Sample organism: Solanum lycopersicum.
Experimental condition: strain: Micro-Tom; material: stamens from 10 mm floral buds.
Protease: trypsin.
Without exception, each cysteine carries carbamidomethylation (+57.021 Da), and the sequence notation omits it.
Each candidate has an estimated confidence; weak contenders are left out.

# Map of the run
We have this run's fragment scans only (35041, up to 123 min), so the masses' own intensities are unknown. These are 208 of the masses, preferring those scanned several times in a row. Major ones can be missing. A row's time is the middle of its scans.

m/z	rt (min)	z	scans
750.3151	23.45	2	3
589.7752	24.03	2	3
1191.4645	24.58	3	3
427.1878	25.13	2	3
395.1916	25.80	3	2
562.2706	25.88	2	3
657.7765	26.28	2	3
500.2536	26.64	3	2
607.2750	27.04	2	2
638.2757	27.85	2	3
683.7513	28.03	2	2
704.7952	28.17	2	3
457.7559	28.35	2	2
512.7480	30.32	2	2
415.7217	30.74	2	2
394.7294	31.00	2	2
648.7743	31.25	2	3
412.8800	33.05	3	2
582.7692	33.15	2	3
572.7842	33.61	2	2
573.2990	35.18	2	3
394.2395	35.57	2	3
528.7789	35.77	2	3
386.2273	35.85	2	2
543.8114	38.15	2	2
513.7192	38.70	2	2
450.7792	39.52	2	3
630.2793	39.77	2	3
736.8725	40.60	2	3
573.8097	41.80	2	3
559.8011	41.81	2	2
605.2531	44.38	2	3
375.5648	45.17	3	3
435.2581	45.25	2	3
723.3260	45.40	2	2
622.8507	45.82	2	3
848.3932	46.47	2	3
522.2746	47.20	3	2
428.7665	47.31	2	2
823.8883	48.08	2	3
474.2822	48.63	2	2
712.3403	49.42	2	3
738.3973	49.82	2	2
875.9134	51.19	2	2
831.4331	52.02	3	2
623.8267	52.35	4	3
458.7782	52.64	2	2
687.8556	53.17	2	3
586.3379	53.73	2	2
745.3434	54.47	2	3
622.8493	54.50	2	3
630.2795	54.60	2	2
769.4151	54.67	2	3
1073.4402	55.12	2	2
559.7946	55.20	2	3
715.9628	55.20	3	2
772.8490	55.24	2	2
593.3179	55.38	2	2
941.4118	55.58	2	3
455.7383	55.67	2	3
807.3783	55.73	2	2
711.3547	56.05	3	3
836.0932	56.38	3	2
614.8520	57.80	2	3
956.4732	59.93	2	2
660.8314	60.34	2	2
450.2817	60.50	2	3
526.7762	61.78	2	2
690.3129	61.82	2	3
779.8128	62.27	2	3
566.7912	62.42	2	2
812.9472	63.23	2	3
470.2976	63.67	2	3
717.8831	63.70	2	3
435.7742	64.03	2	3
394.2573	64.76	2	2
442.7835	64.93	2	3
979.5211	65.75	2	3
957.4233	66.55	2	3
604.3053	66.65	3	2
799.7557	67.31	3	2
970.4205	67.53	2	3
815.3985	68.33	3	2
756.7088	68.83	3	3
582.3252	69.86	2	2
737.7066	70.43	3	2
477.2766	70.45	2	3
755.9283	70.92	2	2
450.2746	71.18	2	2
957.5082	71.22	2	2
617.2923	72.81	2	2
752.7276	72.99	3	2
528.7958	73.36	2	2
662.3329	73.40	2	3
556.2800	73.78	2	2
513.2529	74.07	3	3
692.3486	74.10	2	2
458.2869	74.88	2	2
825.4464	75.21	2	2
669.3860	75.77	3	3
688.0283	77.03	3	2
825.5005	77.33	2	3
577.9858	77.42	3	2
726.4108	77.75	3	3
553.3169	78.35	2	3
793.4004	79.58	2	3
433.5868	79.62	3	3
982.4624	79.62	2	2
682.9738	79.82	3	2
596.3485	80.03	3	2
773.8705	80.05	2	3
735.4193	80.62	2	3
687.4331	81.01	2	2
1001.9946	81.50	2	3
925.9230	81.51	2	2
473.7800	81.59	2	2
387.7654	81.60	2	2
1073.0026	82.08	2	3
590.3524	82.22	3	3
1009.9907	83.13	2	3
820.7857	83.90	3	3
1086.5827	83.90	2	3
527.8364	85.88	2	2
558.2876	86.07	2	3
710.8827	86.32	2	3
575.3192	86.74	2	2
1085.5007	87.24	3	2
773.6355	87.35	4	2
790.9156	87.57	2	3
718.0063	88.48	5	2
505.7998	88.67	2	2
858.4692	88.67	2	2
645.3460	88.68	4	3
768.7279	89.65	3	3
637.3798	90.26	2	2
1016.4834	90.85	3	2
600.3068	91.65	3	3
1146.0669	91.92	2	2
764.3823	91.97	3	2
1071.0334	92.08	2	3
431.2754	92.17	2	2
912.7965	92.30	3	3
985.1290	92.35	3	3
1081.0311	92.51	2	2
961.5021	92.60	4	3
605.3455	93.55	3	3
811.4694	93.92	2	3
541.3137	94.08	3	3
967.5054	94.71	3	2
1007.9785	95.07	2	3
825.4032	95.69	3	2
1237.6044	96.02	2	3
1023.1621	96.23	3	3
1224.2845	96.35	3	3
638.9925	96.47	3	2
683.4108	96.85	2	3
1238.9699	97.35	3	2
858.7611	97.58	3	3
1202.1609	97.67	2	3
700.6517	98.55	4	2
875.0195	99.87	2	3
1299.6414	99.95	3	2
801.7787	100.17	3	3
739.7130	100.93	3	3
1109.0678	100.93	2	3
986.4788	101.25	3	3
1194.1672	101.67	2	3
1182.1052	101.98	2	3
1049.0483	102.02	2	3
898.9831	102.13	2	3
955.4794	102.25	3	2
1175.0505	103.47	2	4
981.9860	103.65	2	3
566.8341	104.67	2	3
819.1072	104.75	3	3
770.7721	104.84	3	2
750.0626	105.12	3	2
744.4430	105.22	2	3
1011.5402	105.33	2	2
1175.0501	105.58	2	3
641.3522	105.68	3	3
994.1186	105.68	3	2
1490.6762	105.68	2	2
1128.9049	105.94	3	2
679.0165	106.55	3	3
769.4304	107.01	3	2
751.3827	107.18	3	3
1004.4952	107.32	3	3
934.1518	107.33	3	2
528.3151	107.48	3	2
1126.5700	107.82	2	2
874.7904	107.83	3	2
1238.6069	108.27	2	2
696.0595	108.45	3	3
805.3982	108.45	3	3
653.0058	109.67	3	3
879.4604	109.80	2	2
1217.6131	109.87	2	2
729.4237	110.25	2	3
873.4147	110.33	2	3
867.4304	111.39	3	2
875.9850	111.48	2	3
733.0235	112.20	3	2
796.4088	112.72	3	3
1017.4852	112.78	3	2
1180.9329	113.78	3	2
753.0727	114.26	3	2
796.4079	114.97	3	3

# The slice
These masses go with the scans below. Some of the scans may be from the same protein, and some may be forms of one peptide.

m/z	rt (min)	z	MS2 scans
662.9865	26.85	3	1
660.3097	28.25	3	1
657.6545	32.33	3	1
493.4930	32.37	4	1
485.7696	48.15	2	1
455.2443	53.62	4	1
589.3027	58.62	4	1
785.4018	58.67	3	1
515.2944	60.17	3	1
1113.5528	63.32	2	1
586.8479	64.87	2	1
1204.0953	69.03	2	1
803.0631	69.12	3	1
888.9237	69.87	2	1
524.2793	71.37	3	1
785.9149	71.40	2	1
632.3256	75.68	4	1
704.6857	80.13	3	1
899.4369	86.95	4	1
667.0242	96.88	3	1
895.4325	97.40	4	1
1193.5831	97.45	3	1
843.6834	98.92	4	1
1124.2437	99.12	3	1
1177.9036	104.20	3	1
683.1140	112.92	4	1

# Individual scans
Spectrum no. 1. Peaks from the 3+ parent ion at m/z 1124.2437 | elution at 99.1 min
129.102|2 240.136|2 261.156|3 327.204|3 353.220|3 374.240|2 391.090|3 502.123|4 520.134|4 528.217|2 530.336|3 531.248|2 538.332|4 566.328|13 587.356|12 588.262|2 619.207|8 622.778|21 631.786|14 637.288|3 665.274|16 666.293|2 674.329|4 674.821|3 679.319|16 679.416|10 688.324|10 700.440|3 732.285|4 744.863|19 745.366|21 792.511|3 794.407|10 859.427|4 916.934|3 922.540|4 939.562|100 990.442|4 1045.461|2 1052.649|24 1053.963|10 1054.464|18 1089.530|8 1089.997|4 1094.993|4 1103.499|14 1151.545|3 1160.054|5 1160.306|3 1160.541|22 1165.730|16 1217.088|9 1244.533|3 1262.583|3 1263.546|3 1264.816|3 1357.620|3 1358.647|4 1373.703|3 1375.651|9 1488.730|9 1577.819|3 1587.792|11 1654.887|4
Candidates, best first:
#1 GFHDAHPIDANSILVEDCDVLIPAALGGVINK [very high, 99%]
Protein: Glutamate dehydrogenase (GDH1, P93541)
Fragment assignments: y1-18 at 129.102, PAA internal at 240.136, y2 at 261.156, VIN internal at 327.204, IPAA internal at 353.220, y3 at 374.240, DCD internal at 391.090, EDCD internal at 520.134, b5 at 528.217, y5 at 530.336, b10^2+ at 531.248, y6 at 587.356, b11^2+ at 588.262, b12-18^2+ at 622.778, b12^2+ at 631.786, a6 at 637.288, b6 at 665.274, b13-18^2+ at 679.319, b13^2+ at 688.324, y7 at 700.440, b14^2+ at 744.863, b14^2+ iso1 at 745.366, b15^2+ at 794.407, y10-17 at 922.540, y10 at 939.562, b9 at 990.442, b19-17^2+ at 1045.461, y11 at 1052.649, b19^2+ at 1053.963, b19^2+ iso1 at 1054.464, b20-17^2+ at 1094.993, b20^2+ at 1103.499, b21-17^2+ at 1151.545, b21^2+ at 1160.054, y12 at 1165.730, b12-18 at 1244.533, y13 at 1264.816, b13-18 at 1357.620, b13 at 1375.651, b14 at 1488.730, b15 at 1587.792, y16 at 1654.887

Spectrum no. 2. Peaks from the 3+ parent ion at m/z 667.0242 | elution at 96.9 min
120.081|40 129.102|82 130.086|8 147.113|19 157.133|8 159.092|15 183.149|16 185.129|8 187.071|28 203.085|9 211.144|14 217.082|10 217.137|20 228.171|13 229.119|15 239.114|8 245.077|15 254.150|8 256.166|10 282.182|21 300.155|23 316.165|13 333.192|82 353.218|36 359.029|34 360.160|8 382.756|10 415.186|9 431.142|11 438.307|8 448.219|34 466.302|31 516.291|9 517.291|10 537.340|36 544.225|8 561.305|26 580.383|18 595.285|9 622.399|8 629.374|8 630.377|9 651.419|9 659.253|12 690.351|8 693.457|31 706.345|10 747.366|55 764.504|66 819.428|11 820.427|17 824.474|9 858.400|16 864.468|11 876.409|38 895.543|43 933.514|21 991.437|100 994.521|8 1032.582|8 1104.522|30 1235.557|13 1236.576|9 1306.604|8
Candidates, best first:
#1 VKPLAALAMIDEGELDWK [very high, 99%]
Protein: inorganic diphosphatase (LOC101253833, A0A3Q7FBY4)
Fragment assignments: y1-18 at 129.102, y1-17 at 130.086, y1 at 147.113, LA-28 internal at 157.133, imm(W) at 159.092, LA internal at 185.129, EG internal at 187.071, AM internal at 203.085, b2-17 at 211.144, DE-28 internal at 217.082, b2 at 228.171, ID internal at 229.119, DE internal at 245.077, LAA internal at 256.166, b6-17^2+ at 282.182, GEL internal at 300.155, y2-17 at 316.165, y2 at 333.192, PLAA internal at 353.218, MID internal at 360.160, b8^2+ at 382.756, IDEG internal at 415.186, DEGE internal at 431.142, b4 at 438.307, y3 at 448.219, PLAAL internal at 466.302, PLAALA internal at 537.340, y4 at 561.305, b6 at 580.383, y5 at 690.351, y6 at 747.366, b8 at 764.504, y7-18 at 858.400, y7 at 876.409, b9 at 895.543, y8 at 991.437, y9 at 1104.522, y10 at 1235.557, y11 at 1306.604

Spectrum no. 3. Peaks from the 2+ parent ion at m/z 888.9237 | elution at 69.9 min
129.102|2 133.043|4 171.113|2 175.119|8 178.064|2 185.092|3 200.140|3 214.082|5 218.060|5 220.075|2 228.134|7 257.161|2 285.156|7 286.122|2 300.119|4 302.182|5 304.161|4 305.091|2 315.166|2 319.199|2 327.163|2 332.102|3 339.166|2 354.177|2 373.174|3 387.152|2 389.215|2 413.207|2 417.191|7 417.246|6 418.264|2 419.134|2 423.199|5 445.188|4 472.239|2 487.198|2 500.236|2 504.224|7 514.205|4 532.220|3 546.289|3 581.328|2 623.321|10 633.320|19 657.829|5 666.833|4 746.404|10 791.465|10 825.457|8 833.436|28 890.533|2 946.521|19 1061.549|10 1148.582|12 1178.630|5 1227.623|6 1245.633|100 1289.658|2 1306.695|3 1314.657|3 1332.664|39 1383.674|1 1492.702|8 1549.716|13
Candidates, best first:
#1 GGIGCSPSDLSISELER [very high, 99%]
Protein: Glutamate dehydrogenase (GDH1, P93541)
Fragment assignments: imm(C(cam)) at 133.043, GI internal at 171.113, y1 at 175.119, SP internal at 185.092, a3 at 200.140, GC internal at 218.060, b3 at 228.134, a4 at 257.161, b4 at 285.156, PSD internal at 300.119, y2 at 304.161, GCS internal at 305.091, SPSD internal at 387.152, a5 at 417.191, y3 at 417.246, b5 at 445.188, PSDLS internal at 500.236, a6 at 504.224, b6-18 at 514.205, b6 at 532.220, y4 at 546.289, y11^2+ at 623.321, y5 at 633.320, y12-18^2+ at 657.829, y12^2+ at 666.833, y6 at 746.404, y7 at 833.436, y8 at 946.521, y9 at 1061.549, y10 at 1148.582, y11-18 at 1227.623, y11 at 1245.633, y12-18 at 1314.657, y12 at 1332.664, y13 at 1492.702, y14 at 1549.716

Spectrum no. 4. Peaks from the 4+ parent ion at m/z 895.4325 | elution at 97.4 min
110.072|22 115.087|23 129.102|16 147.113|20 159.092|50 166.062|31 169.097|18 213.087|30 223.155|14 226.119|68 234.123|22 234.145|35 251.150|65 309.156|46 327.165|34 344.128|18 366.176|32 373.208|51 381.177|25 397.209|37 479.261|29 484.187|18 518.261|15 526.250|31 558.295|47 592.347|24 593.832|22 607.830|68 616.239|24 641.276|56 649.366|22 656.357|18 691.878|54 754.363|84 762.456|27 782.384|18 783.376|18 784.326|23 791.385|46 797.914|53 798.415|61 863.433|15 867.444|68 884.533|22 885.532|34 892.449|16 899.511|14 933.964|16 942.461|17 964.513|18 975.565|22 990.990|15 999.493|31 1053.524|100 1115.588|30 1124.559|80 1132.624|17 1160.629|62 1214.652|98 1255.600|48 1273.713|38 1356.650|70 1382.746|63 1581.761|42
Candidates, best first:
#1 IHDLIGIHTDVPAPDMGTNPQTMAWILDEYSK [high, 90%]
Protein: Glutamate dehydrogenase (GDH1, P93541)
Fragment assignments: imm(H) at 110.072, y1-18 at 129.102, y1 at 147.113, imm(W) at 159.092, PA internal at 169.097, PD internal at 213.087, a2 at 223.155, PQ internal at 226.119, y2 at 234.145, b2 at 251.150, PQT-18 internal at 309.156, PQT internal at 327.165, PDM internal at 344.128, b3 at 366.176, PAPD internal at 381.177, y3 at 397.209, b4 at 479.261, y8-18^2+ at 518.261, y4 at 526.250, b10^2+ at 558.295, b5 at 592.347, b11^2+ at 607.830, PDMGTN internal at 616.239, y5 at 641.276, b6 at 649.366, b12^2+ at 656.357, b13^2+ at 691.878, y6 at 754.363, b7 at 762.456, y13-18^2+ at 782.384, y13^2+ at 791.385, b15^2+ at 797.914, b15^2+ iso1 at 798.415, b16^2+ at 863.433, y7 at 867.444, b8 at 899.511, b18^2+ at 942.461, b19^2+ at 999.493, y8 at 1053.524, b10 at 1115.588, y9 at 1124.559, b11 at 1214.652, y10 at 1255.600, y11 at 1356.650, b13 at 1382.746, y13 at 1581.761

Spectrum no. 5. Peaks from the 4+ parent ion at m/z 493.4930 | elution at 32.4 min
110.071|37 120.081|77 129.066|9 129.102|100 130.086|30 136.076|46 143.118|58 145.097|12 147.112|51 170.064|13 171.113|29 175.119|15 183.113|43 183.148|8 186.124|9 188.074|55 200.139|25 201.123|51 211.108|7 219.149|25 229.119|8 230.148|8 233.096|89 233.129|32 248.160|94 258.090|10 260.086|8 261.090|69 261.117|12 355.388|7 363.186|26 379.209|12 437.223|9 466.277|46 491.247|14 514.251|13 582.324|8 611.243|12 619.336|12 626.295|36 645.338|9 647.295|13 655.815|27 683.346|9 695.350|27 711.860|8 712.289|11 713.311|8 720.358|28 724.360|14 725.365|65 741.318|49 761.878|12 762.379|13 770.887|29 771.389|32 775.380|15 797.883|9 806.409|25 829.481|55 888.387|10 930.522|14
Candidates, best first:
#1 MEVATDEQHTPIKQDTK [very high, 99%]
Protein: inorganic diphosphatase (LOC101253833, A0A3Q7FBY4)
Fragment assignments: imm(H) at 110.071, y1-18 at 129.102, y1-17 at 130.086, y1 at 147.112, y2-18 at 230.148, a2 at 233.096, y2 at 248.160, b2 at 261.090, y3 at 363.186, y4 at 491.247, y13^3+ at 514.251, PIKQD internal at 582.324, y5 at 619.336, y12^2+ at 720.358, y13-18^2+ at 761.878, y13-17^2+ at 762.379, y13^2+ at 770.887, y13^2+ iso1 at 771.389, y14-17^2+ at 797.883, y14^2+ at 806.409, y7 at 829.481, y8 at 930.522

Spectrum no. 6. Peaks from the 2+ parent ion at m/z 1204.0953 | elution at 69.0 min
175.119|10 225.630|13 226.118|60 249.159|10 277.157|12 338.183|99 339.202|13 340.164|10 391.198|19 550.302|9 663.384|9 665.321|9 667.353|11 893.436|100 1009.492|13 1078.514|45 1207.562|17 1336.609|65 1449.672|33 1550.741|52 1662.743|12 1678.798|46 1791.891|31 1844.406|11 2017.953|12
Candidates, best first:
#1 IYNPQIQTIEEGQPETLDYR [very high, 99%]
Protein: inorganic diphosphatase (LOC101253833, A0A3Q7FBY4)
Fragment assignments: y1 at 175.119, PQ internal at 226.118, a2 at 249.159, b2 at 277.157, y2 at 338.183, PQI internal at 339.202, NPQ internal at 340.164, b3 at 391.198, y5 at 667.353, y7 at 893.436, y9 at 1078.514, y10 at 1207.562, y11 at 1336.609, y12 at 1449.672, y13 at 1550.741, y14 at 1678.798, y15 at 1791.891

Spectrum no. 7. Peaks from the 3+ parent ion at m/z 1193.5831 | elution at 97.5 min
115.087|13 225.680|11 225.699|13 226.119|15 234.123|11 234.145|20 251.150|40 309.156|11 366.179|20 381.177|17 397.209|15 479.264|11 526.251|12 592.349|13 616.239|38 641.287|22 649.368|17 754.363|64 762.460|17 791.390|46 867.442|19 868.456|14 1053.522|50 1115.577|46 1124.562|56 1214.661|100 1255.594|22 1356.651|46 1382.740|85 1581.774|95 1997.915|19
Same neutral mass as scan 4, in a different charge state and at about the same time. Recurring here: that scan's y6, y7, y8, y9, y10, y11, y13 and y13^2+.
Candidates, best first:
#1 IHDLIGIHTDVPAPDMGTNPQTMAWILDEYSK [very high, 99%]
Protein: Glutamate dehydrogenase (GDH1, P93541)
Fragment assignments: PQ internal at 226.119, y2 at 234.145, b2 at 251.150, b3 at 366.179, PAPD internal at 381.177, y3 at 397.209, b4 at 479.264, y4 at 526.251, b5 at 592.349, PDMGTN internal at 616.239, y5 at 641.287, b6 at 649.368, y6 at 754.363, b7 at 762.460, y13^2+ at 791.390, y7 at 867.442, y8 at 1053.522, b10 at 1115.577, y9 at 1124.562, b11 at 1214.661, y10 at 1255.594, y11 at 1356.651, b13 at 1382.740, y13 at 1581.774

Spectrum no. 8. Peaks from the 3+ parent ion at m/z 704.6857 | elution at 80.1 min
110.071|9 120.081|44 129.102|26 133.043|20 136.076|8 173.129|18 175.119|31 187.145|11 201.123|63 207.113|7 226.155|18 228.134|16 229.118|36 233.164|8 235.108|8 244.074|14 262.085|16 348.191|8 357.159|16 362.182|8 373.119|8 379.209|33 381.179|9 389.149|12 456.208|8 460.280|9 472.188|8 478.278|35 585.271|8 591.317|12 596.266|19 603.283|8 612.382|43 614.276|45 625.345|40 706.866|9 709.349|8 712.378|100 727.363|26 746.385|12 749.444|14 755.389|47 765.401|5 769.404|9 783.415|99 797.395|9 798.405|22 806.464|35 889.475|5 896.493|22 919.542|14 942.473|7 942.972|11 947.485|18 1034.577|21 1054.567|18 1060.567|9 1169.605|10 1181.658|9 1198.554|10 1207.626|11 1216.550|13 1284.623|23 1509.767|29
Candidates, best first:
#1 VECTIPKDDGTLASFVGFR [very high, 99%]
Protein: Glutamate dehydrogenase (GDH1, P93541)
Fragment assignments: imm(F) at 120.081, imm(C(cam)) at 133.043, y1 at 175.119, a2 at 201.123, SF-28 internal at 207.113, PK internal at 226.155, b2 at 229.118, SF internal at 235.108, CT-18 internal at 244.074, CT internal at 262.085, y3-17 at 362.182, y3 at 379.209, b3 at 389.149, PKDD internal at 456.208, b4-18 at 472.188, y4 at 478.278, b5-18 at 585.271, b5 at 603.283, PKDDGT internal at 614.276, y5 at 625.345, y13^2+ at 706.866, y6 at 712.378, y14-18^2+ at 746.385, y14^2+ at 755.389, y7-18 at 765.401, y7 at 783.415, y8 at 896.493, y17^2+ at 942.473, y17^2+ iso1 at 942.972, y10 at 1054.567, y11 at 1169.605, b11 at 1216.550, y12 at 1284.623, y14 at 1509.767
Probable co-eluting peptide: GGLFDLGHPLLNR (2+, m/z 704.89): b3 at 228.134, y5 at 612.382, y6 at 749.444, b8 at 797.395, y7 at 806.464, y8 at 919.542, y9 at 1034.577

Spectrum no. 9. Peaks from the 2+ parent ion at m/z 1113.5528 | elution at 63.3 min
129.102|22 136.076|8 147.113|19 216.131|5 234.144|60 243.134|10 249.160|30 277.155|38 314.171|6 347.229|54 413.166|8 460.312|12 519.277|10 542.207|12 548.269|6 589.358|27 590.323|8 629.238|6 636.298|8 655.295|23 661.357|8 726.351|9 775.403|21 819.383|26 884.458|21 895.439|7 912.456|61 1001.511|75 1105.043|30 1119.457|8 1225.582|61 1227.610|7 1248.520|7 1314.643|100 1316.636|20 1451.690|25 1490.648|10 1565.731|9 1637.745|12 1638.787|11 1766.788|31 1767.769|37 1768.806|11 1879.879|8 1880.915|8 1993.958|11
Candidates, best first:
#1 YIIEAANHPTDPEADEILSK [very high, 99%]
Protein: Glutamate dehydrogenase (GDH1, P93541)
Fragment assignments: y1-18 at 129.102, imm(Y) at 136.076, y1 at 147.113, y2-18 at 216.131, y2 at 234.144, IE internal at 243.134, a2 at 249.160, b2 at 277.155, IEA internal at 314.171, y3 at 347.229, DPEA internal at 413.166, y4 at 460.312, b4 at 519.277, PEADE internal at 542.207, y5 at 589.358, b5 at 590.323, PEADEI internal at 655.295, b6 at 661.357, b13^2+ at 726.351, b7 at 775.403, b15^2+ at 819.383, a8 at 884.458, b8-17 at 895.439, b8 at 912.456, y9 at 1001.511, p-17^2+ at 1105.043, b11 at 1225.582, y12 at 1314.643, b13 at 1451.690, y14 at 1565.731, b15 at 1637.745, b16 at 1766.788, b17 at 1879.879

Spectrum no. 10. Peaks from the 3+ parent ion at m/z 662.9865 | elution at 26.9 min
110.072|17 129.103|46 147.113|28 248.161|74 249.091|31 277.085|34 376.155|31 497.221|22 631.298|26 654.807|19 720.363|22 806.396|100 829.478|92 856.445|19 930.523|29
Compared with scan 5, this peptide measures about 15.99 Da heavier. Recurring here: that scan's y1, y2, y7, y8, y12^2+ and y14^2+. Moved by the same mass: that scan's b2 to 277.085.
Candidates, best first:
#1 M[Oxidation]EVATDEQHTPIKQDTK [high, 90%]
Protein: inorganic diphosphatase (LOC101253833, A0A3Q7FBY4)
Fragment assignments: imm(H) at 110.072, y1-18 at 129.103, y1 at 147.113, y2 at 248.161, a2 at 249.091, b2 at 277.085, b3 at 376.155, y12^2+ at 720.363, y14^2+ at 806.396, y7 at 829.478, y8 at 930.523

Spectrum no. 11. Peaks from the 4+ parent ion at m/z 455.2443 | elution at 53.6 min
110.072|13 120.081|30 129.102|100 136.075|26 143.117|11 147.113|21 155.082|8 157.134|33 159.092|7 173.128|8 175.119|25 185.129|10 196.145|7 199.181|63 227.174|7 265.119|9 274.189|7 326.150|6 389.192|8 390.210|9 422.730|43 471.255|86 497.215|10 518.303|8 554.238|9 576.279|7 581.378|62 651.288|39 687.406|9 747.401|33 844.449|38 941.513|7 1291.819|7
Candidates, best first: none found

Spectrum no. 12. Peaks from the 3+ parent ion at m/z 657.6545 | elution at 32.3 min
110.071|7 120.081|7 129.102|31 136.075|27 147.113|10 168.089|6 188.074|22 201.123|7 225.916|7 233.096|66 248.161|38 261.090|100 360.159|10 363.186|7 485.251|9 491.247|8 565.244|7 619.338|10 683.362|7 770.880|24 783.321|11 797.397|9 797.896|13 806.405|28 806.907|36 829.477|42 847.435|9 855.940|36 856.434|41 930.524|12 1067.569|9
The same neutral mass as scan 5, at another charge and at about the same time. Shared peaks include scan 5's y2, y3, y4, y5, y7, y8, y13^2+ and y14^2+.
Candidates, best first:
#1 MEVATDEQHTPIKQDTK [very high, 99%]
Protein: inorganic diphosphatase (LOC101253833, A0A3Q7FBY4)
Fragment assignments: imm(H) at 110.071, y1-18 at 129.102, y1 at 147.113, a2 at 233.096, y2 at 248.161, b2 at 261.090, b3 at 360.159, y3 at 363.186, y4 at 491.247, y5 at 619.338, y13^2+ at 770.880, y14-18^2+ at 797.397, y14-17^2+ at 797.896, y14^2+ at 806.405, y14^2+ iso1 at 806.907, y7 at 829.477, y15-17^2+ at 847.435, y15^2+ at 855.940, y15^2+ iso1 at 856.434, y8 at 930.524, y9 at 1067.569

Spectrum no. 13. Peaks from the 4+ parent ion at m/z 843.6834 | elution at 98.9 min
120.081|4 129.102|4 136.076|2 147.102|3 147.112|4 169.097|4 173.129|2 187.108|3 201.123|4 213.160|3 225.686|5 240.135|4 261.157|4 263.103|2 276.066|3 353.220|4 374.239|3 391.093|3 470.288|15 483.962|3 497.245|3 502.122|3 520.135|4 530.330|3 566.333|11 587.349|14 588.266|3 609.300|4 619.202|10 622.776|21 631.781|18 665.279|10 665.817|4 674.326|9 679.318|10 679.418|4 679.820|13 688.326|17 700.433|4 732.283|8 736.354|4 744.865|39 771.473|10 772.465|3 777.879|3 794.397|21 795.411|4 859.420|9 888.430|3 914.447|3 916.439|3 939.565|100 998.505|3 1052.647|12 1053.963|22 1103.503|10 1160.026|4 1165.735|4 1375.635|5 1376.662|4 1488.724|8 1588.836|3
Candidates, best first:
#1 GFHDAHPIDANSILVEDCDVLIPAALGGVINK at M+1 [very high, 99%]
Protein: Glutamate dehydrogenase (GDH1, P93541)
Fragment assignments: imm(F) at 120.081, y1-18 at 129.102, y1 at 147.112, PA internal at 169.097, SI-28 internal at 173.129, SI internal at 201.123, LV internal at 213.160, PAA internal at 240.135, y2 at 261.157, DC internal at 276.066, IPAA internal at 353.220, y3 at 374.239, DCD internal at 391.093, y10^2+ at 470.288, EDCD internal at 520.135, y5 at 530.330, y6 at 587.349, b11^2+ at 588.266, b12-18^2+ at 622.776, b12^2+ at 631.781, b6 at 665.279, b13-18^2+ at 679.318, b13-17^2+ at 679.820, b13^2+ at 688.326, y7 at 700.433, b14-17^2+ at 736.354, b14^2+ at 744.865, y8 at 771.473, b15^2+ at 794.397, b17^2+ at 916.439, y10 at 939.565, y11 at 1052.647, b19^2+ at 1053.963, b20^2+ at 1103.503, b21^2+ at 1160.026, y12 at 1165.735, b13 at 1375.635, b14 at 1488.724

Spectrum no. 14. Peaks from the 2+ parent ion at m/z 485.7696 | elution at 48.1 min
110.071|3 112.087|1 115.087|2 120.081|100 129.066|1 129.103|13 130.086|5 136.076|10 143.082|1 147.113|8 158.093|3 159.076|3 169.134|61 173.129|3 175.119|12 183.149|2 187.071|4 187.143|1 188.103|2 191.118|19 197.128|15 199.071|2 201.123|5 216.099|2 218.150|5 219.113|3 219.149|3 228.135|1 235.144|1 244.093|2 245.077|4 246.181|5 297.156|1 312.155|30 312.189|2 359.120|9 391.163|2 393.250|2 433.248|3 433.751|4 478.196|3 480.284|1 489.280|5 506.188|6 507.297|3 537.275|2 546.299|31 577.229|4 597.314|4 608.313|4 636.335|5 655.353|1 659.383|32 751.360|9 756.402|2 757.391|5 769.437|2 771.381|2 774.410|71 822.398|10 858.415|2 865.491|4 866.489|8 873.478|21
Candidates, best first:
#1 PVDLGGSLGR [very high, 99%]
Protein: Glutamate dehydrogenase (GDH1, P93541)
Fragment assignments: imm(R-17) at 112.087, y1-17 at 158.093, a2 at 169.134, SL-28 internal at 173.129, y1 at 175.119, b2 at 197.128, SL internal at 201.123, LGG internal at 228.135, b3 at 312.155, y5 at 489.280, y6 at 546.299, y7 at 659.383, y8-18 at 756.402, y8-17 at 757.391, y8 at 774.410, y9 at 873.478

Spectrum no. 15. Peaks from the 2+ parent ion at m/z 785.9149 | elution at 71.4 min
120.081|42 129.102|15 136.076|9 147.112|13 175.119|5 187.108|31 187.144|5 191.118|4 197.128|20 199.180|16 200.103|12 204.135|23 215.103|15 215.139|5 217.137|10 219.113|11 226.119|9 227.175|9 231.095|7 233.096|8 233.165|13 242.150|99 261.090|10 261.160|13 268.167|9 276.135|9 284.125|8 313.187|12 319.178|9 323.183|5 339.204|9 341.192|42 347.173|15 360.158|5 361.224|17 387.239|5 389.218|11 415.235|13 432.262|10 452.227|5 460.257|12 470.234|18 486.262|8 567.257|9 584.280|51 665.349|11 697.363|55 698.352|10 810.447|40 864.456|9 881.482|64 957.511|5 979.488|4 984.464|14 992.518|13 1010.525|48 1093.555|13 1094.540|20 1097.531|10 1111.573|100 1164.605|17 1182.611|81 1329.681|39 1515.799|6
Candidates, best first:
#1 GALFATEALLNEHGK [very high, 99%]
Protein: Glutamate dehydrogenase (GDH1, P93541)
Fragment assignments: imm(F) at 120.081, y1-18 at 129.102, y1 at 147.112, y2-17 at 187.108, FA-28 internal at 191.118, LL-28 internal at 199.180, y2 at 204.135, FA internal at 219.113, LL internal at 227.175, TE internal at 231.095, LF-28 internal at 233.165, b3 at 242.150, LF internal at 261.160, y3-18 at 323.183, y3 at 341.192, a4 at 361.224, b4 at 389.218, a5 at 432.262, y4-18 at 452.227, b5 at 460.257, y4 at 470.234, y5-17 at 567.257, y5 at 584.280, y12^2+ at 665.349, y6 at 697.363, y7 at 810.447, y8-17 at 864.456, y8 at 881.482, y9-18 at 992.518, y9 at 1010.525, y10-18 at 1093.555, y10-17 at 1094.540, y10 at 1111.573, y11-18 at 1164.605, y11 at 1182.611, y12 at 1329.681

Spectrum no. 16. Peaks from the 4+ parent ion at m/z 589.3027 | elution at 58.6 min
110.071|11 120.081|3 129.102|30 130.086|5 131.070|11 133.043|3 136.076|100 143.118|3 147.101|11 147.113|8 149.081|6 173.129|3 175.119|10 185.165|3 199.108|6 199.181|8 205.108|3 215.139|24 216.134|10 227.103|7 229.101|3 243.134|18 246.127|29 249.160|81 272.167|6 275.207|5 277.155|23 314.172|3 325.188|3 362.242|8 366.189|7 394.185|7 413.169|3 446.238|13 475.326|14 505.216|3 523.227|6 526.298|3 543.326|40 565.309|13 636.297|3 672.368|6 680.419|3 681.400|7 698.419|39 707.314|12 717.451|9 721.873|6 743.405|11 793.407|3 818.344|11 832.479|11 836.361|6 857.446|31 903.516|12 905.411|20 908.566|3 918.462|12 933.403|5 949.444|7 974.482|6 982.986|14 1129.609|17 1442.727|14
Against scan 9, this peptide measures about 128.09 Da heavier. Recurring here: scan 9's b2 and y1. Moved by the same mass: that scan's y2 to 362.242 (y3 here), y3 to 475.326 (y4 here), y5 to 717.451 (y6 here), y9 to 1129.609 (y10 here), y12 to 1442.727 (y13 here).
Candidates, best first:
#1 YIIEAANHPTDPEADEILSKK [very high, 99%]
Protein: Glutamate dehydrogenase (GDH1, P93541)
Fragment assignments: imm(H) at 110.071, y1-18 at 129.102, y1-17 at 130.086, imm(Y) at 136.076, y1 at 147.113, PT internal at 199.108, IE-28 internal at 215.139, SK internal at 216.134, PE internal at 227.103, IE internal at 243.134, a2 at 249.160, y2 at 275.207, b2 at 277.155, IEA internal at 314.172, y3 at 362.242, AANH internal at 394.185, DPEA internal at 413.169, y4 at 475.326, y10^2+ at 565.309, y6 at 717.451, y13^2+ at 721.873, y7 at 832.479, y8 at 903.516, y17^2+ at 918.462, y18^2+ at 982.986, y10 at 1129.609, y13 at 1442.727

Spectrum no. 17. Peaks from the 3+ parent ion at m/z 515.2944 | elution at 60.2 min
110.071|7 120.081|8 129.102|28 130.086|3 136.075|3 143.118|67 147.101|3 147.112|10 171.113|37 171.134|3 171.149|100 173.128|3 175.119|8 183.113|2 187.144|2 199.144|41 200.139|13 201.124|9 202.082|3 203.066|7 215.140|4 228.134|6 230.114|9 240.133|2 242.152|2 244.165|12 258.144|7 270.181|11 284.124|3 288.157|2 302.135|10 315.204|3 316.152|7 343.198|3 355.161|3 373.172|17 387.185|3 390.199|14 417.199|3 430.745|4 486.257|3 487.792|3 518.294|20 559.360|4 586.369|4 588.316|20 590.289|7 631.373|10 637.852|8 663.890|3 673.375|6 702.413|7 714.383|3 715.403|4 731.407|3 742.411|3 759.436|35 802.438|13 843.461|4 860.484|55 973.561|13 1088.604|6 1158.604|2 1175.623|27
Candidates, best first:
#1 VVAVSDITGAIKNEK [very high, 99%]
Protein: Glutamate dehydrogenase (GDH1, P93541)
Fragment assignments: y1-18 at 129.102, y1-17 at 130.086, VA-28 internal at 143.118, y1 at 147.112, VA internal at 171.113, a2 at 171.149, IT-28 internal at 187.144, b2 at 199.144, SD internal at 203.066, IT internal at 215.140, TGA internal at 230.114, GAI internal at 242.152, y2-18 at 258.144, b3 at 270.181, VSD-18 internal at 284.124, VSD internal at 302.135, SDI internal at 316.152, y6-17^2+ at 343.198, y3-17 at 373.172, DITG internal at 387.185, y3 at 390.199, SDIT internal at 417.199, y8^2+ at 430.745, y4 at 518.294, y11^2+ at 588.316, y5 at 631.373, y12^2+ at 637.852, y13^2+ at 673.375, y6 at 702.413, y14-17^2+ at 714.383, y7-17 at 742.411, y7 at 759.436, y8-17 at 843.461, y8 at 860.484, y9 at 973.561, y10 at 1088.604, y11-17 at 1158.604, y11 at 1175.623

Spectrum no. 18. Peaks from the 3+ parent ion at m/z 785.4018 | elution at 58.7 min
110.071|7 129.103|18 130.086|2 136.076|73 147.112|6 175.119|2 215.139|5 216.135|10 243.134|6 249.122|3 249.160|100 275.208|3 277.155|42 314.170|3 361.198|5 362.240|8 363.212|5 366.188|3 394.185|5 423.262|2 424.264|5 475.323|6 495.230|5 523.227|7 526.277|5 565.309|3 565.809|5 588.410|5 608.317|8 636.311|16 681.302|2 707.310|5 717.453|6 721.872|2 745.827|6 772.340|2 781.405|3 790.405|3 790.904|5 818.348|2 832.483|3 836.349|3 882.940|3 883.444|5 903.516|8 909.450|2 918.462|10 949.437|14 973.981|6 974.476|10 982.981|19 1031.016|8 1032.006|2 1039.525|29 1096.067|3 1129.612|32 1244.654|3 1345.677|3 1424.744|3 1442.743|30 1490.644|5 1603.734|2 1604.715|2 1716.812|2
Same neutral mass as scan 16, in a different charge state and at about the same time. The peaks in common include scan 16's y7, y8, y10, y10^2+, y13, y13^2+, y17^2+ and y18^2+.
Candidates, best first:
#1 YIIEAANHPTDPEADEILSKK [very high, 99%]
Protein: Glutamate dehydrogenase (GDH1, P93541)
Fragment assignments: imm(H) at 110.071, y1-18 at 129.103, y1-17 at 130.086, imm(Y) at 136.076, y1 at 147.112, IE-28 internal at 215.139, SK internal at 216.135, IE internal at 243.134, a2 at 249.160, y2 at 275.208, b2 at 277.155, IEA internal at 314.170, y3 at 362.240, AANH internal at 394.185, y4 at 475.323, y10^2+ at 565.309, y5 at 588.410, y6 at 717.453, y13^2+ at 721.872, y14-18^2+ at 781.405, y14^2+ at 790.405, y14^2+ iso1 at 790.904, y7 at 832.483, y16^2+ at 882.940, y16^2+ iso1 at 883.444, y8 at 903.516, y17-18^2+ at 909.450, y17^2+ at 918.462, y18-18^2+ at 973.981, y18-17^2+ at 974.476, y18^2+ at 982.981, y19-17^2+ at 1031.016, y19^2+ at 1039.525, y20^2+ at 1096.067, y10 at 1129.612, y12 at 1345.677, y13-18 at 1424.744, y13 at 1442.743

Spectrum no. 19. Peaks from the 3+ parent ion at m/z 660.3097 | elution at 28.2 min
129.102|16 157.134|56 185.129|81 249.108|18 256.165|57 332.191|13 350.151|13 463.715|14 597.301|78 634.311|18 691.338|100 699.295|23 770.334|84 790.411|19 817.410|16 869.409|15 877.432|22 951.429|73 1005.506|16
Candidates, best first: not identified

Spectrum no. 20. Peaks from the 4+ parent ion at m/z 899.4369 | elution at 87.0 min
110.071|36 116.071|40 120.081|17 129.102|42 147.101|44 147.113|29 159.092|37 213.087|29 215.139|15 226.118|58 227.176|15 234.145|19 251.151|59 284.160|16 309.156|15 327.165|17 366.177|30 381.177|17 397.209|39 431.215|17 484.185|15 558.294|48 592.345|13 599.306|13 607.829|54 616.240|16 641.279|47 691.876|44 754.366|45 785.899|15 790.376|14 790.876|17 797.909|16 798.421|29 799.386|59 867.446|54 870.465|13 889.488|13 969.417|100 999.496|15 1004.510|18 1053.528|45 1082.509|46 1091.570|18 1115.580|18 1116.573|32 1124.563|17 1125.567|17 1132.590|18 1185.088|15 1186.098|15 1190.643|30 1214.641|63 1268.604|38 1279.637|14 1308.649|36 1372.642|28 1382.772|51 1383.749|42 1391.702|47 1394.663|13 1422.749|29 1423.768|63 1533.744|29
Compared with scan 7, the neutral mass is about 15.99 Da heavier. Shared peaks include that scan's b11, y2, y3, y5, y6, y7, y8 and y9. Moved by the same mass, divided by the ion's charge: scan 7's y11 to 1372.642, y13^2+ to 799.386.
Candidates, best first:
#1 IHDLIGIHTDVPAPDMGTNPQTM[Oxidation]AWILDEYSK [very high, 99%]
Protein: Glutamate dehydrogenase (GDH1, P93541)
Fragment assignments: imm(H) at 110.071, y1-18 at 129.102, y1 at 147.113, imm(W) at 159.092, PD internal at 213.087, PQ internal at 226.118, LI internal at 227.176, y2 at 234.145, b2 at 251.151, PQT-18 internal at 309.156, PQT internal at 327.165, b3 at 366.177, PAPD internal at 381.177, y3 at 397.209, b10^2+ at 558.294, b5 at 592.345, b11^2+ at 607.829, PDMGTN internal at 616.240, y5 at 641.279, b13^2+ at 691.876, y6 at 754.366, y13-18^2+ at 790.376, y13-17^2+ at 790.876, b15^2+ at 797.909, y13^2+ at 799.386, y7 at 867.446, b19^2+ at 999.496, y8 at 1053.528, b10 at 1115.580, y9 at 1124.563, y9 iso1 at 1125.567, b11 at 1214.641, y11-64 at 1308.649, y11 at 1372.642

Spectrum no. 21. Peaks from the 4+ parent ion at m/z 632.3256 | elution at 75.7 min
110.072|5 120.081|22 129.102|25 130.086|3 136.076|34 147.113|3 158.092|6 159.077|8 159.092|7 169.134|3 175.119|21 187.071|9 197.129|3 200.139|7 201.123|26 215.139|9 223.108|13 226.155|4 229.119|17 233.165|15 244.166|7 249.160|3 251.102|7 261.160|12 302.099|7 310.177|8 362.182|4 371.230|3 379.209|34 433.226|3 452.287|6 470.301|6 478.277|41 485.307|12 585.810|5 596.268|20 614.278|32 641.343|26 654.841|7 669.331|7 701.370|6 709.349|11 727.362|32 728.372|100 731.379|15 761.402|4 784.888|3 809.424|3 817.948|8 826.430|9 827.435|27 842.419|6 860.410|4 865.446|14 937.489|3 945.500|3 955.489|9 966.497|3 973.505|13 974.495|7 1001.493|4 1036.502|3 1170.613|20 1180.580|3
Candidates, best first:
#1 EIKVECTIPKDDGTLVSYVGFR [high, 90%]
Protein: a variant or close relative of Glutamate dehydrogenase (GDH1, P93541)
Fragment assignments: imm(F) at 120.081, imm(Y) at 136.076, y1-17 at 158.092, GT internal at 159.077, y1 at 175.119, VE-28 internal at 201.123, a2 at 215.139, SY-28 internal at 223.108, PK internal at 226.155, VE internal at 229.119, SY internal at 251.102, y3-17 at 362.182, b3 at 371.230, y3 at 379.209, b4-18 at 452.287, b4 at 470.301, y4 at 478.277, PKDDGT internal at 614.278, y5 at 641.343, y6 at 728.372, b14-18^2+ at 784.888, y7-18 at 809.424, y7 at 827.435, b7-18 at 842.419, b7 at 860.410, b8-18 at 955.489, b8 at 973.505

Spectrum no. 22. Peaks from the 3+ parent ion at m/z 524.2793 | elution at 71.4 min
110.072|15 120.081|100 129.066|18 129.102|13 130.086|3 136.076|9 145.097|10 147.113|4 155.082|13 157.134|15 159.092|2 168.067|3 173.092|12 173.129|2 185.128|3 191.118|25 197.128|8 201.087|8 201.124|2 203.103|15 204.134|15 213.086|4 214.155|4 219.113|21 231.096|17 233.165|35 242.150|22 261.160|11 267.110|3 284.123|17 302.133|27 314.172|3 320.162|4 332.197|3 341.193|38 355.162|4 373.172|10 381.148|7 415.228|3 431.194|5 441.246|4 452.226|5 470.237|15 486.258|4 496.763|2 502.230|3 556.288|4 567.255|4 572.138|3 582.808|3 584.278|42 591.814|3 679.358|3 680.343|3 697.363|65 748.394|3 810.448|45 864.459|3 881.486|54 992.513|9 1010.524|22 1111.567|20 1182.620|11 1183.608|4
Same neutral mass as scan 15, in a different charge state and at about the same time. Shared peaks include that scan's y4, y5, y6, y7, y8, y9, y10 and y11.
Candidates, best first:
#1 GALFATEALLNEHGK [very high, 99%]
Protein: Glutamate dehydrogenase (GDH1, P93541)
Fragment assignments: imm(H) at 110.072, imm(F) at 120.081, b2 at 129.066, y1-18 at 129.102, y1-17 at 130.086, AT-28 internal at 145.097, y1 at 147.113, AT-18 internal at 155.082, AL-28 internal at 157.134, AT internal at 173.092, AL internal at 185.128, FA-28 internal at 191.118, EA internal at 201.087, TE-28 internal at 203.103, y2 at 204.134, TE-18 internal at 213.086, a3 at 214.155, FA internal at 219.113, TE internal at 231.096, LF-28 internal at 233.165, b3 at 242.150, LF internal at 261.160, EH internal at 267.110, ATE-18 internal at 284.123, ATE internal at 302.133, EAL internal at 314.172, FAT internal at 320.162, ALF internal at 332.197, y3 at 341.193, ATEA internal at 373.172, y8^2+ at 441.246, y4-18 at 452.226, y4 at 470.237, y9-18^2+ at 496.763, y10^2+ at 556.288, y5-17 at 567.255, y11-18^2+ at 582.808, y5 at 584.278, y11^2+ at 591.814, y6-18 at 679.358, y6-17 at 680.343, y6 at 697.363, y14-18^2+ at 748.394, y7 at 810.448, y8-17 at 864.459, y8 at 881.486, y9-18 at 992.513, y9 at 1010.524, y10 at 1111.567, y11 at 1182.620

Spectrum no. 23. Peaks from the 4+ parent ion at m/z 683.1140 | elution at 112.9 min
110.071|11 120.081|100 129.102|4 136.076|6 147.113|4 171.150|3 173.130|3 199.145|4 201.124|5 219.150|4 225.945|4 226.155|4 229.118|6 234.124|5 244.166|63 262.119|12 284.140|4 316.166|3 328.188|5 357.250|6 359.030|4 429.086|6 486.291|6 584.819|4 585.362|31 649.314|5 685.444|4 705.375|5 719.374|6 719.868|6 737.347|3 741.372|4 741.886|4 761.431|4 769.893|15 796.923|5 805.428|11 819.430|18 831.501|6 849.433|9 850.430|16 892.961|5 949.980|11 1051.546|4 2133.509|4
Candidates, best first:
#1 ISPWHDIPLHLGDGVFNFVVEIPK [very high, 99%]
Protein: inorganic diphosphatase (LOC101253833, A0A3Q7FBY4)
Fragment assignments: imm(H) at 110.071, imm(F) at 120.081, y1-18 at 129.102, y1 at 147.113, VV-28 internal at 171.150, a2 at 173.130, VV internal at 199.145, b2 at 201.124, y2-18 at 226.155, DI internal at 229.118, FN-28 internal at 234.124, y2 at 244.166, FN internal at 262.119, PW internal at 284.140, VVE internal at 328.188, y3 at 357.250, y4 at 486.291, y5 at 585.362, PWHDI internal at 649.314, b14^2+ at 769.893, b15^2+ at 819.430, y7 at 831.501, b7 at 849.433, b16^2+ at 892.961, b17^2+ at 949.980

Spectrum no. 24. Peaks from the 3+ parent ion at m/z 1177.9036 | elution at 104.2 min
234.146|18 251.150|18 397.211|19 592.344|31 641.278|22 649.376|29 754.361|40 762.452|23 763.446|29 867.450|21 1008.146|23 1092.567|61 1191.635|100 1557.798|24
Candidates, best first:
#1 IHDLIGVNTDVPAPDMGTNAQTM[Oxidation]AWILDEYSK [low, 60%]
#2 IHDLIGVNTDVPAPDM[Oxidation]GTNAQTMAWILDEYSK [very low, 30%]
The fragments leave the site open.
Protein: a variant or close relative of Glutamate dehydrogenase (GDH1, P93541)
Fragment assignments under the best match: y2 at 234.146, b2 at 251.150, y3 at 397.211, b5 at 592.344, y5 at 641.278, b6 at 649.376, y6 at 754.361, y7 at 867.450, b15 at 1557.798

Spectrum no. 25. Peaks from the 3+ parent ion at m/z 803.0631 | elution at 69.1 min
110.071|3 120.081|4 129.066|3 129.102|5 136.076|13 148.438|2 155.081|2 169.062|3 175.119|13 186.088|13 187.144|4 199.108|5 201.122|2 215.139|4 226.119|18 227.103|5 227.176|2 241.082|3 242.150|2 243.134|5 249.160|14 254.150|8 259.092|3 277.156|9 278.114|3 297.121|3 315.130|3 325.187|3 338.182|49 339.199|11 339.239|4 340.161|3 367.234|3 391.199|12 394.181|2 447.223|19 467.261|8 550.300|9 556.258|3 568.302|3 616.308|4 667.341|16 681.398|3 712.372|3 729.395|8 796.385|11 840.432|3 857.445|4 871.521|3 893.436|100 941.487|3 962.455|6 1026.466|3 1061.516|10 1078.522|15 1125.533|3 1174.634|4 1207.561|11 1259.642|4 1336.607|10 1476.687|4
The same neutral mass as scan 6, in a different charge state and at about the same time. Shared peaks include scan 6's b3, y1, y2, y5, y7, y9, y10 and y11.
Candidates, best first:
#1 IYNPQIQTIEEGQPETLDYR [very high, 99%]
Protein: inorganic diphosphatase (LOC101253833, A0A3Q7FBY4)
Fragment assignments: imm(Y) at 136.076, y1 at 175.119, GQ internal at 186.088, TI-28 internal at 187.144, PE-28 internal at 199.108, TI internal at 215.139, PQ internal at 226.119, PE internal at 227.103, EE-18 internal at 241.082, QI internal at 242.150, IE internal at 243.134, a2 at 249.160, EE internal at 259.092, b2 at 277.156, YN internal at 278.114, EGQ-18 internal at 297.121, EGQ internal at 315.130, y2 at 338.182, NPQ internal at 340.161, b3 at 391.199, y7^2+ at 447.223, PQIQ internal at 467.261, b5 at 616.308, y5 at 667.341, PQIQTI internal at 681.398, b6-17 at 712.372, b6 at 729.395, y6 at 796.385, b7-17 at 840.432, b7 at 857.445, y7 at 893.436, y9 at 1078.522, y10 at 1207.561, y11 at 1336.607

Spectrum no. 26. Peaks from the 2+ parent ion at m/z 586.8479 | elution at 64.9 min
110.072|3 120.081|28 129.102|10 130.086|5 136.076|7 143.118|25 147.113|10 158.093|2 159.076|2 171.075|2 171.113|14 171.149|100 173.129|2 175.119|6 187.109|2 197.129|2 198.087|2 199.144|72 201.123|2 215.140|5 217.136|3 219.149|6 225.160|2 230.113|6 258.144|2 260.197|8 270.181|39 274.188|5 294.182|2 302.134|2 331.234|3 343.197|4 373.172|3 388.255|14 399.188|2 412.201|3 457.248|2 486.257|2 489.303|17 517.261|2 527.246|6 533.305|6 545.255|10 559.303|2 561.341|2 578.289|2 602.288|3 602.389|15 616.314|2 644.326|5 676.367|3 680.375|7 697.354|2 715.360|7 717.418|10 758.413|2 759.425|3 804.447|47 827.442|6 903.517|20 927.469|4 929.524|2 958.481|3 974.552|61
Relative to scan 17, this peptide measures about 371.18 Da lighter. Shared peaks include that scan's b2, b3 and y1. Shifted by that mass: that scan's y5 to 260.197 (y2 here), y6 to 331.234 (y3 here), y7 to 388.255 (y4 here), y8 to 489.303 (y5 here), y9 to 602.389 (y6 here).
Candidates, best first:
#1 VVAVSDITGAIK [very high, 99%]
Protein: Glutamate dehydrogenase (GDH1, P93541)
Fragment assignments: y1-18 at 129.102, y1-17 at 130.086, VA-28 internal at 143.118, y1 at 147.113, TG internal at 159.076, VA internal at 171.113, a2 at 171.149, VS internal at 187.109, IT-18 internal at 197.129, b2 at 199.144, IT internal at 215.140, TGA internal at 230.113, AVS internal at 258.144, y2 at 260.197, b3 at 270.181, VSD internal at 302.134, y3 at 331.234, ITGA internal at 343.197, AVSD internal at 373.172, y4 at 388.255, y5 at 489.303, y6 at 602.389, y7 at 717.418, y8 at 804.447, y9 at 903.517, y10 at 974.552

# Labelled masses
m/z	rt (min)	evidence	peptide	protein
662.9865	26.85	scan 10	M[Oxidation]EVATDEQHTPIKQDTK	inorganic diphosphatase (A0A3Q7FBY4)
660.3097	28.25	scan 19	unassigned	-
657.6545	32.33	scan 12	MEVATDEQHTPIKQDTK	inorganic diphosphatase (A0A3Q7FBY4)
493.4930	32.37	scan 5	MEVATDEQHTPIKQDTK	inorganic diphosphatase (A0A3Q7FBY4)
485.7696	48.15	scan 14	PVDLGGSLGR	GDH1
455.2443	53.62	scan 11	unassigned	-
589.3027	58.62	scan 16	YIIEAANHPTDPEADEILSKK	GDH1
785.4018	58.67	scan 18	YIIEAANHPTDPEADEILSKK	GDH1
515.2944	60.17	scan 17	VVAVSDITGAIKNEK	GDH1
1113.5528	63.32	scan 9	YIIEAANHPTDPEADEILSK	GDH1
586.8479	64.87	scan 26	VVAVSDITGAIK	GDH1
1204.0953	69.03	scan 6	IYNPQIQTIEEGQPETLDYR	inorganic diphosphatase (A0A3Q7FBY4)
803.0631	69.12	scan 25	IYNPQIQTIEEGQPETLDYR	inorganic diphosphatase (A0A3Q7FBY4)
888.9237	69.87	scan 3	GGIGCSPSDLSISELER	GDH1
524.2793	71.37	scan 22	GALFATEALLNEHGK	GDH1
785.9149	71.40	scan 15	GALFATEALLNEHGK	GDH1
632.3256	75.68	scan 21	EIKVECTIPKDDGTLVSYVGFR	a variant or close relative of GDH1
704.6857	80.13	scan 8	VECTIPKDDGTLASFVGFR	GDH1
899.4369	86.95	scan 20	IHDLIGIHTDVPAPDMGTNPQTM[Oxidation]AWILDEYSK	GDH1
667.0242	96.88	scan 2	VKPLAALAMIDEGELDWK	inorganic diphosphatase (A0A3Q7FBY4)
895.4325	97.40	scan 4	IHDLIGIHTDVPAPDMGTNPQTMAWILDEYSK	GDH1
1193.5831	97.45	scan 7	IHDLIGIHTDVPAPDMGTNPQTMAWILDEYSK	GDH1
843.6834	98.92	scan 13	GFHDAHPIDANSILVEDCDVLIPAALGGVINK at M+1	GDH1
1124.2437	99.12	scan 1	GFHDAHPIDANSILVEDCDVLIPAALGGVINK	GDH1
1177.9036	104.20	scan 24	IHDLIGVNTDVPAPDMGTNAQTM[Oxidation]AWILDEYSK (site uncertain)	a variant or close relative of GDH1
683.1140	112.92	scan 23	ISPWHDIPLHLGDGVFNFVVEIPK	inorganic diphosphatase (A0A3Q7FBY4)

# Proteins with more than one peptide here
- Scans 1, 3, 4, 7, 8, 9, 13, 14, 15, 16, 17, 18, 20, 21, 22, 24 and 26: 12 peptides of Glutamate dehydrogenase (GDH1, P93541) or of its close relatives.
- Scans 2, 5, 6, 10, 12, 23 and 25: 4 peptides of inorganic diphosphatase (LOC101253833, A0A3Q7FBY4). These scans cover residues 50-69, 80-103, 109-125 and 185-202 of its 290 residues.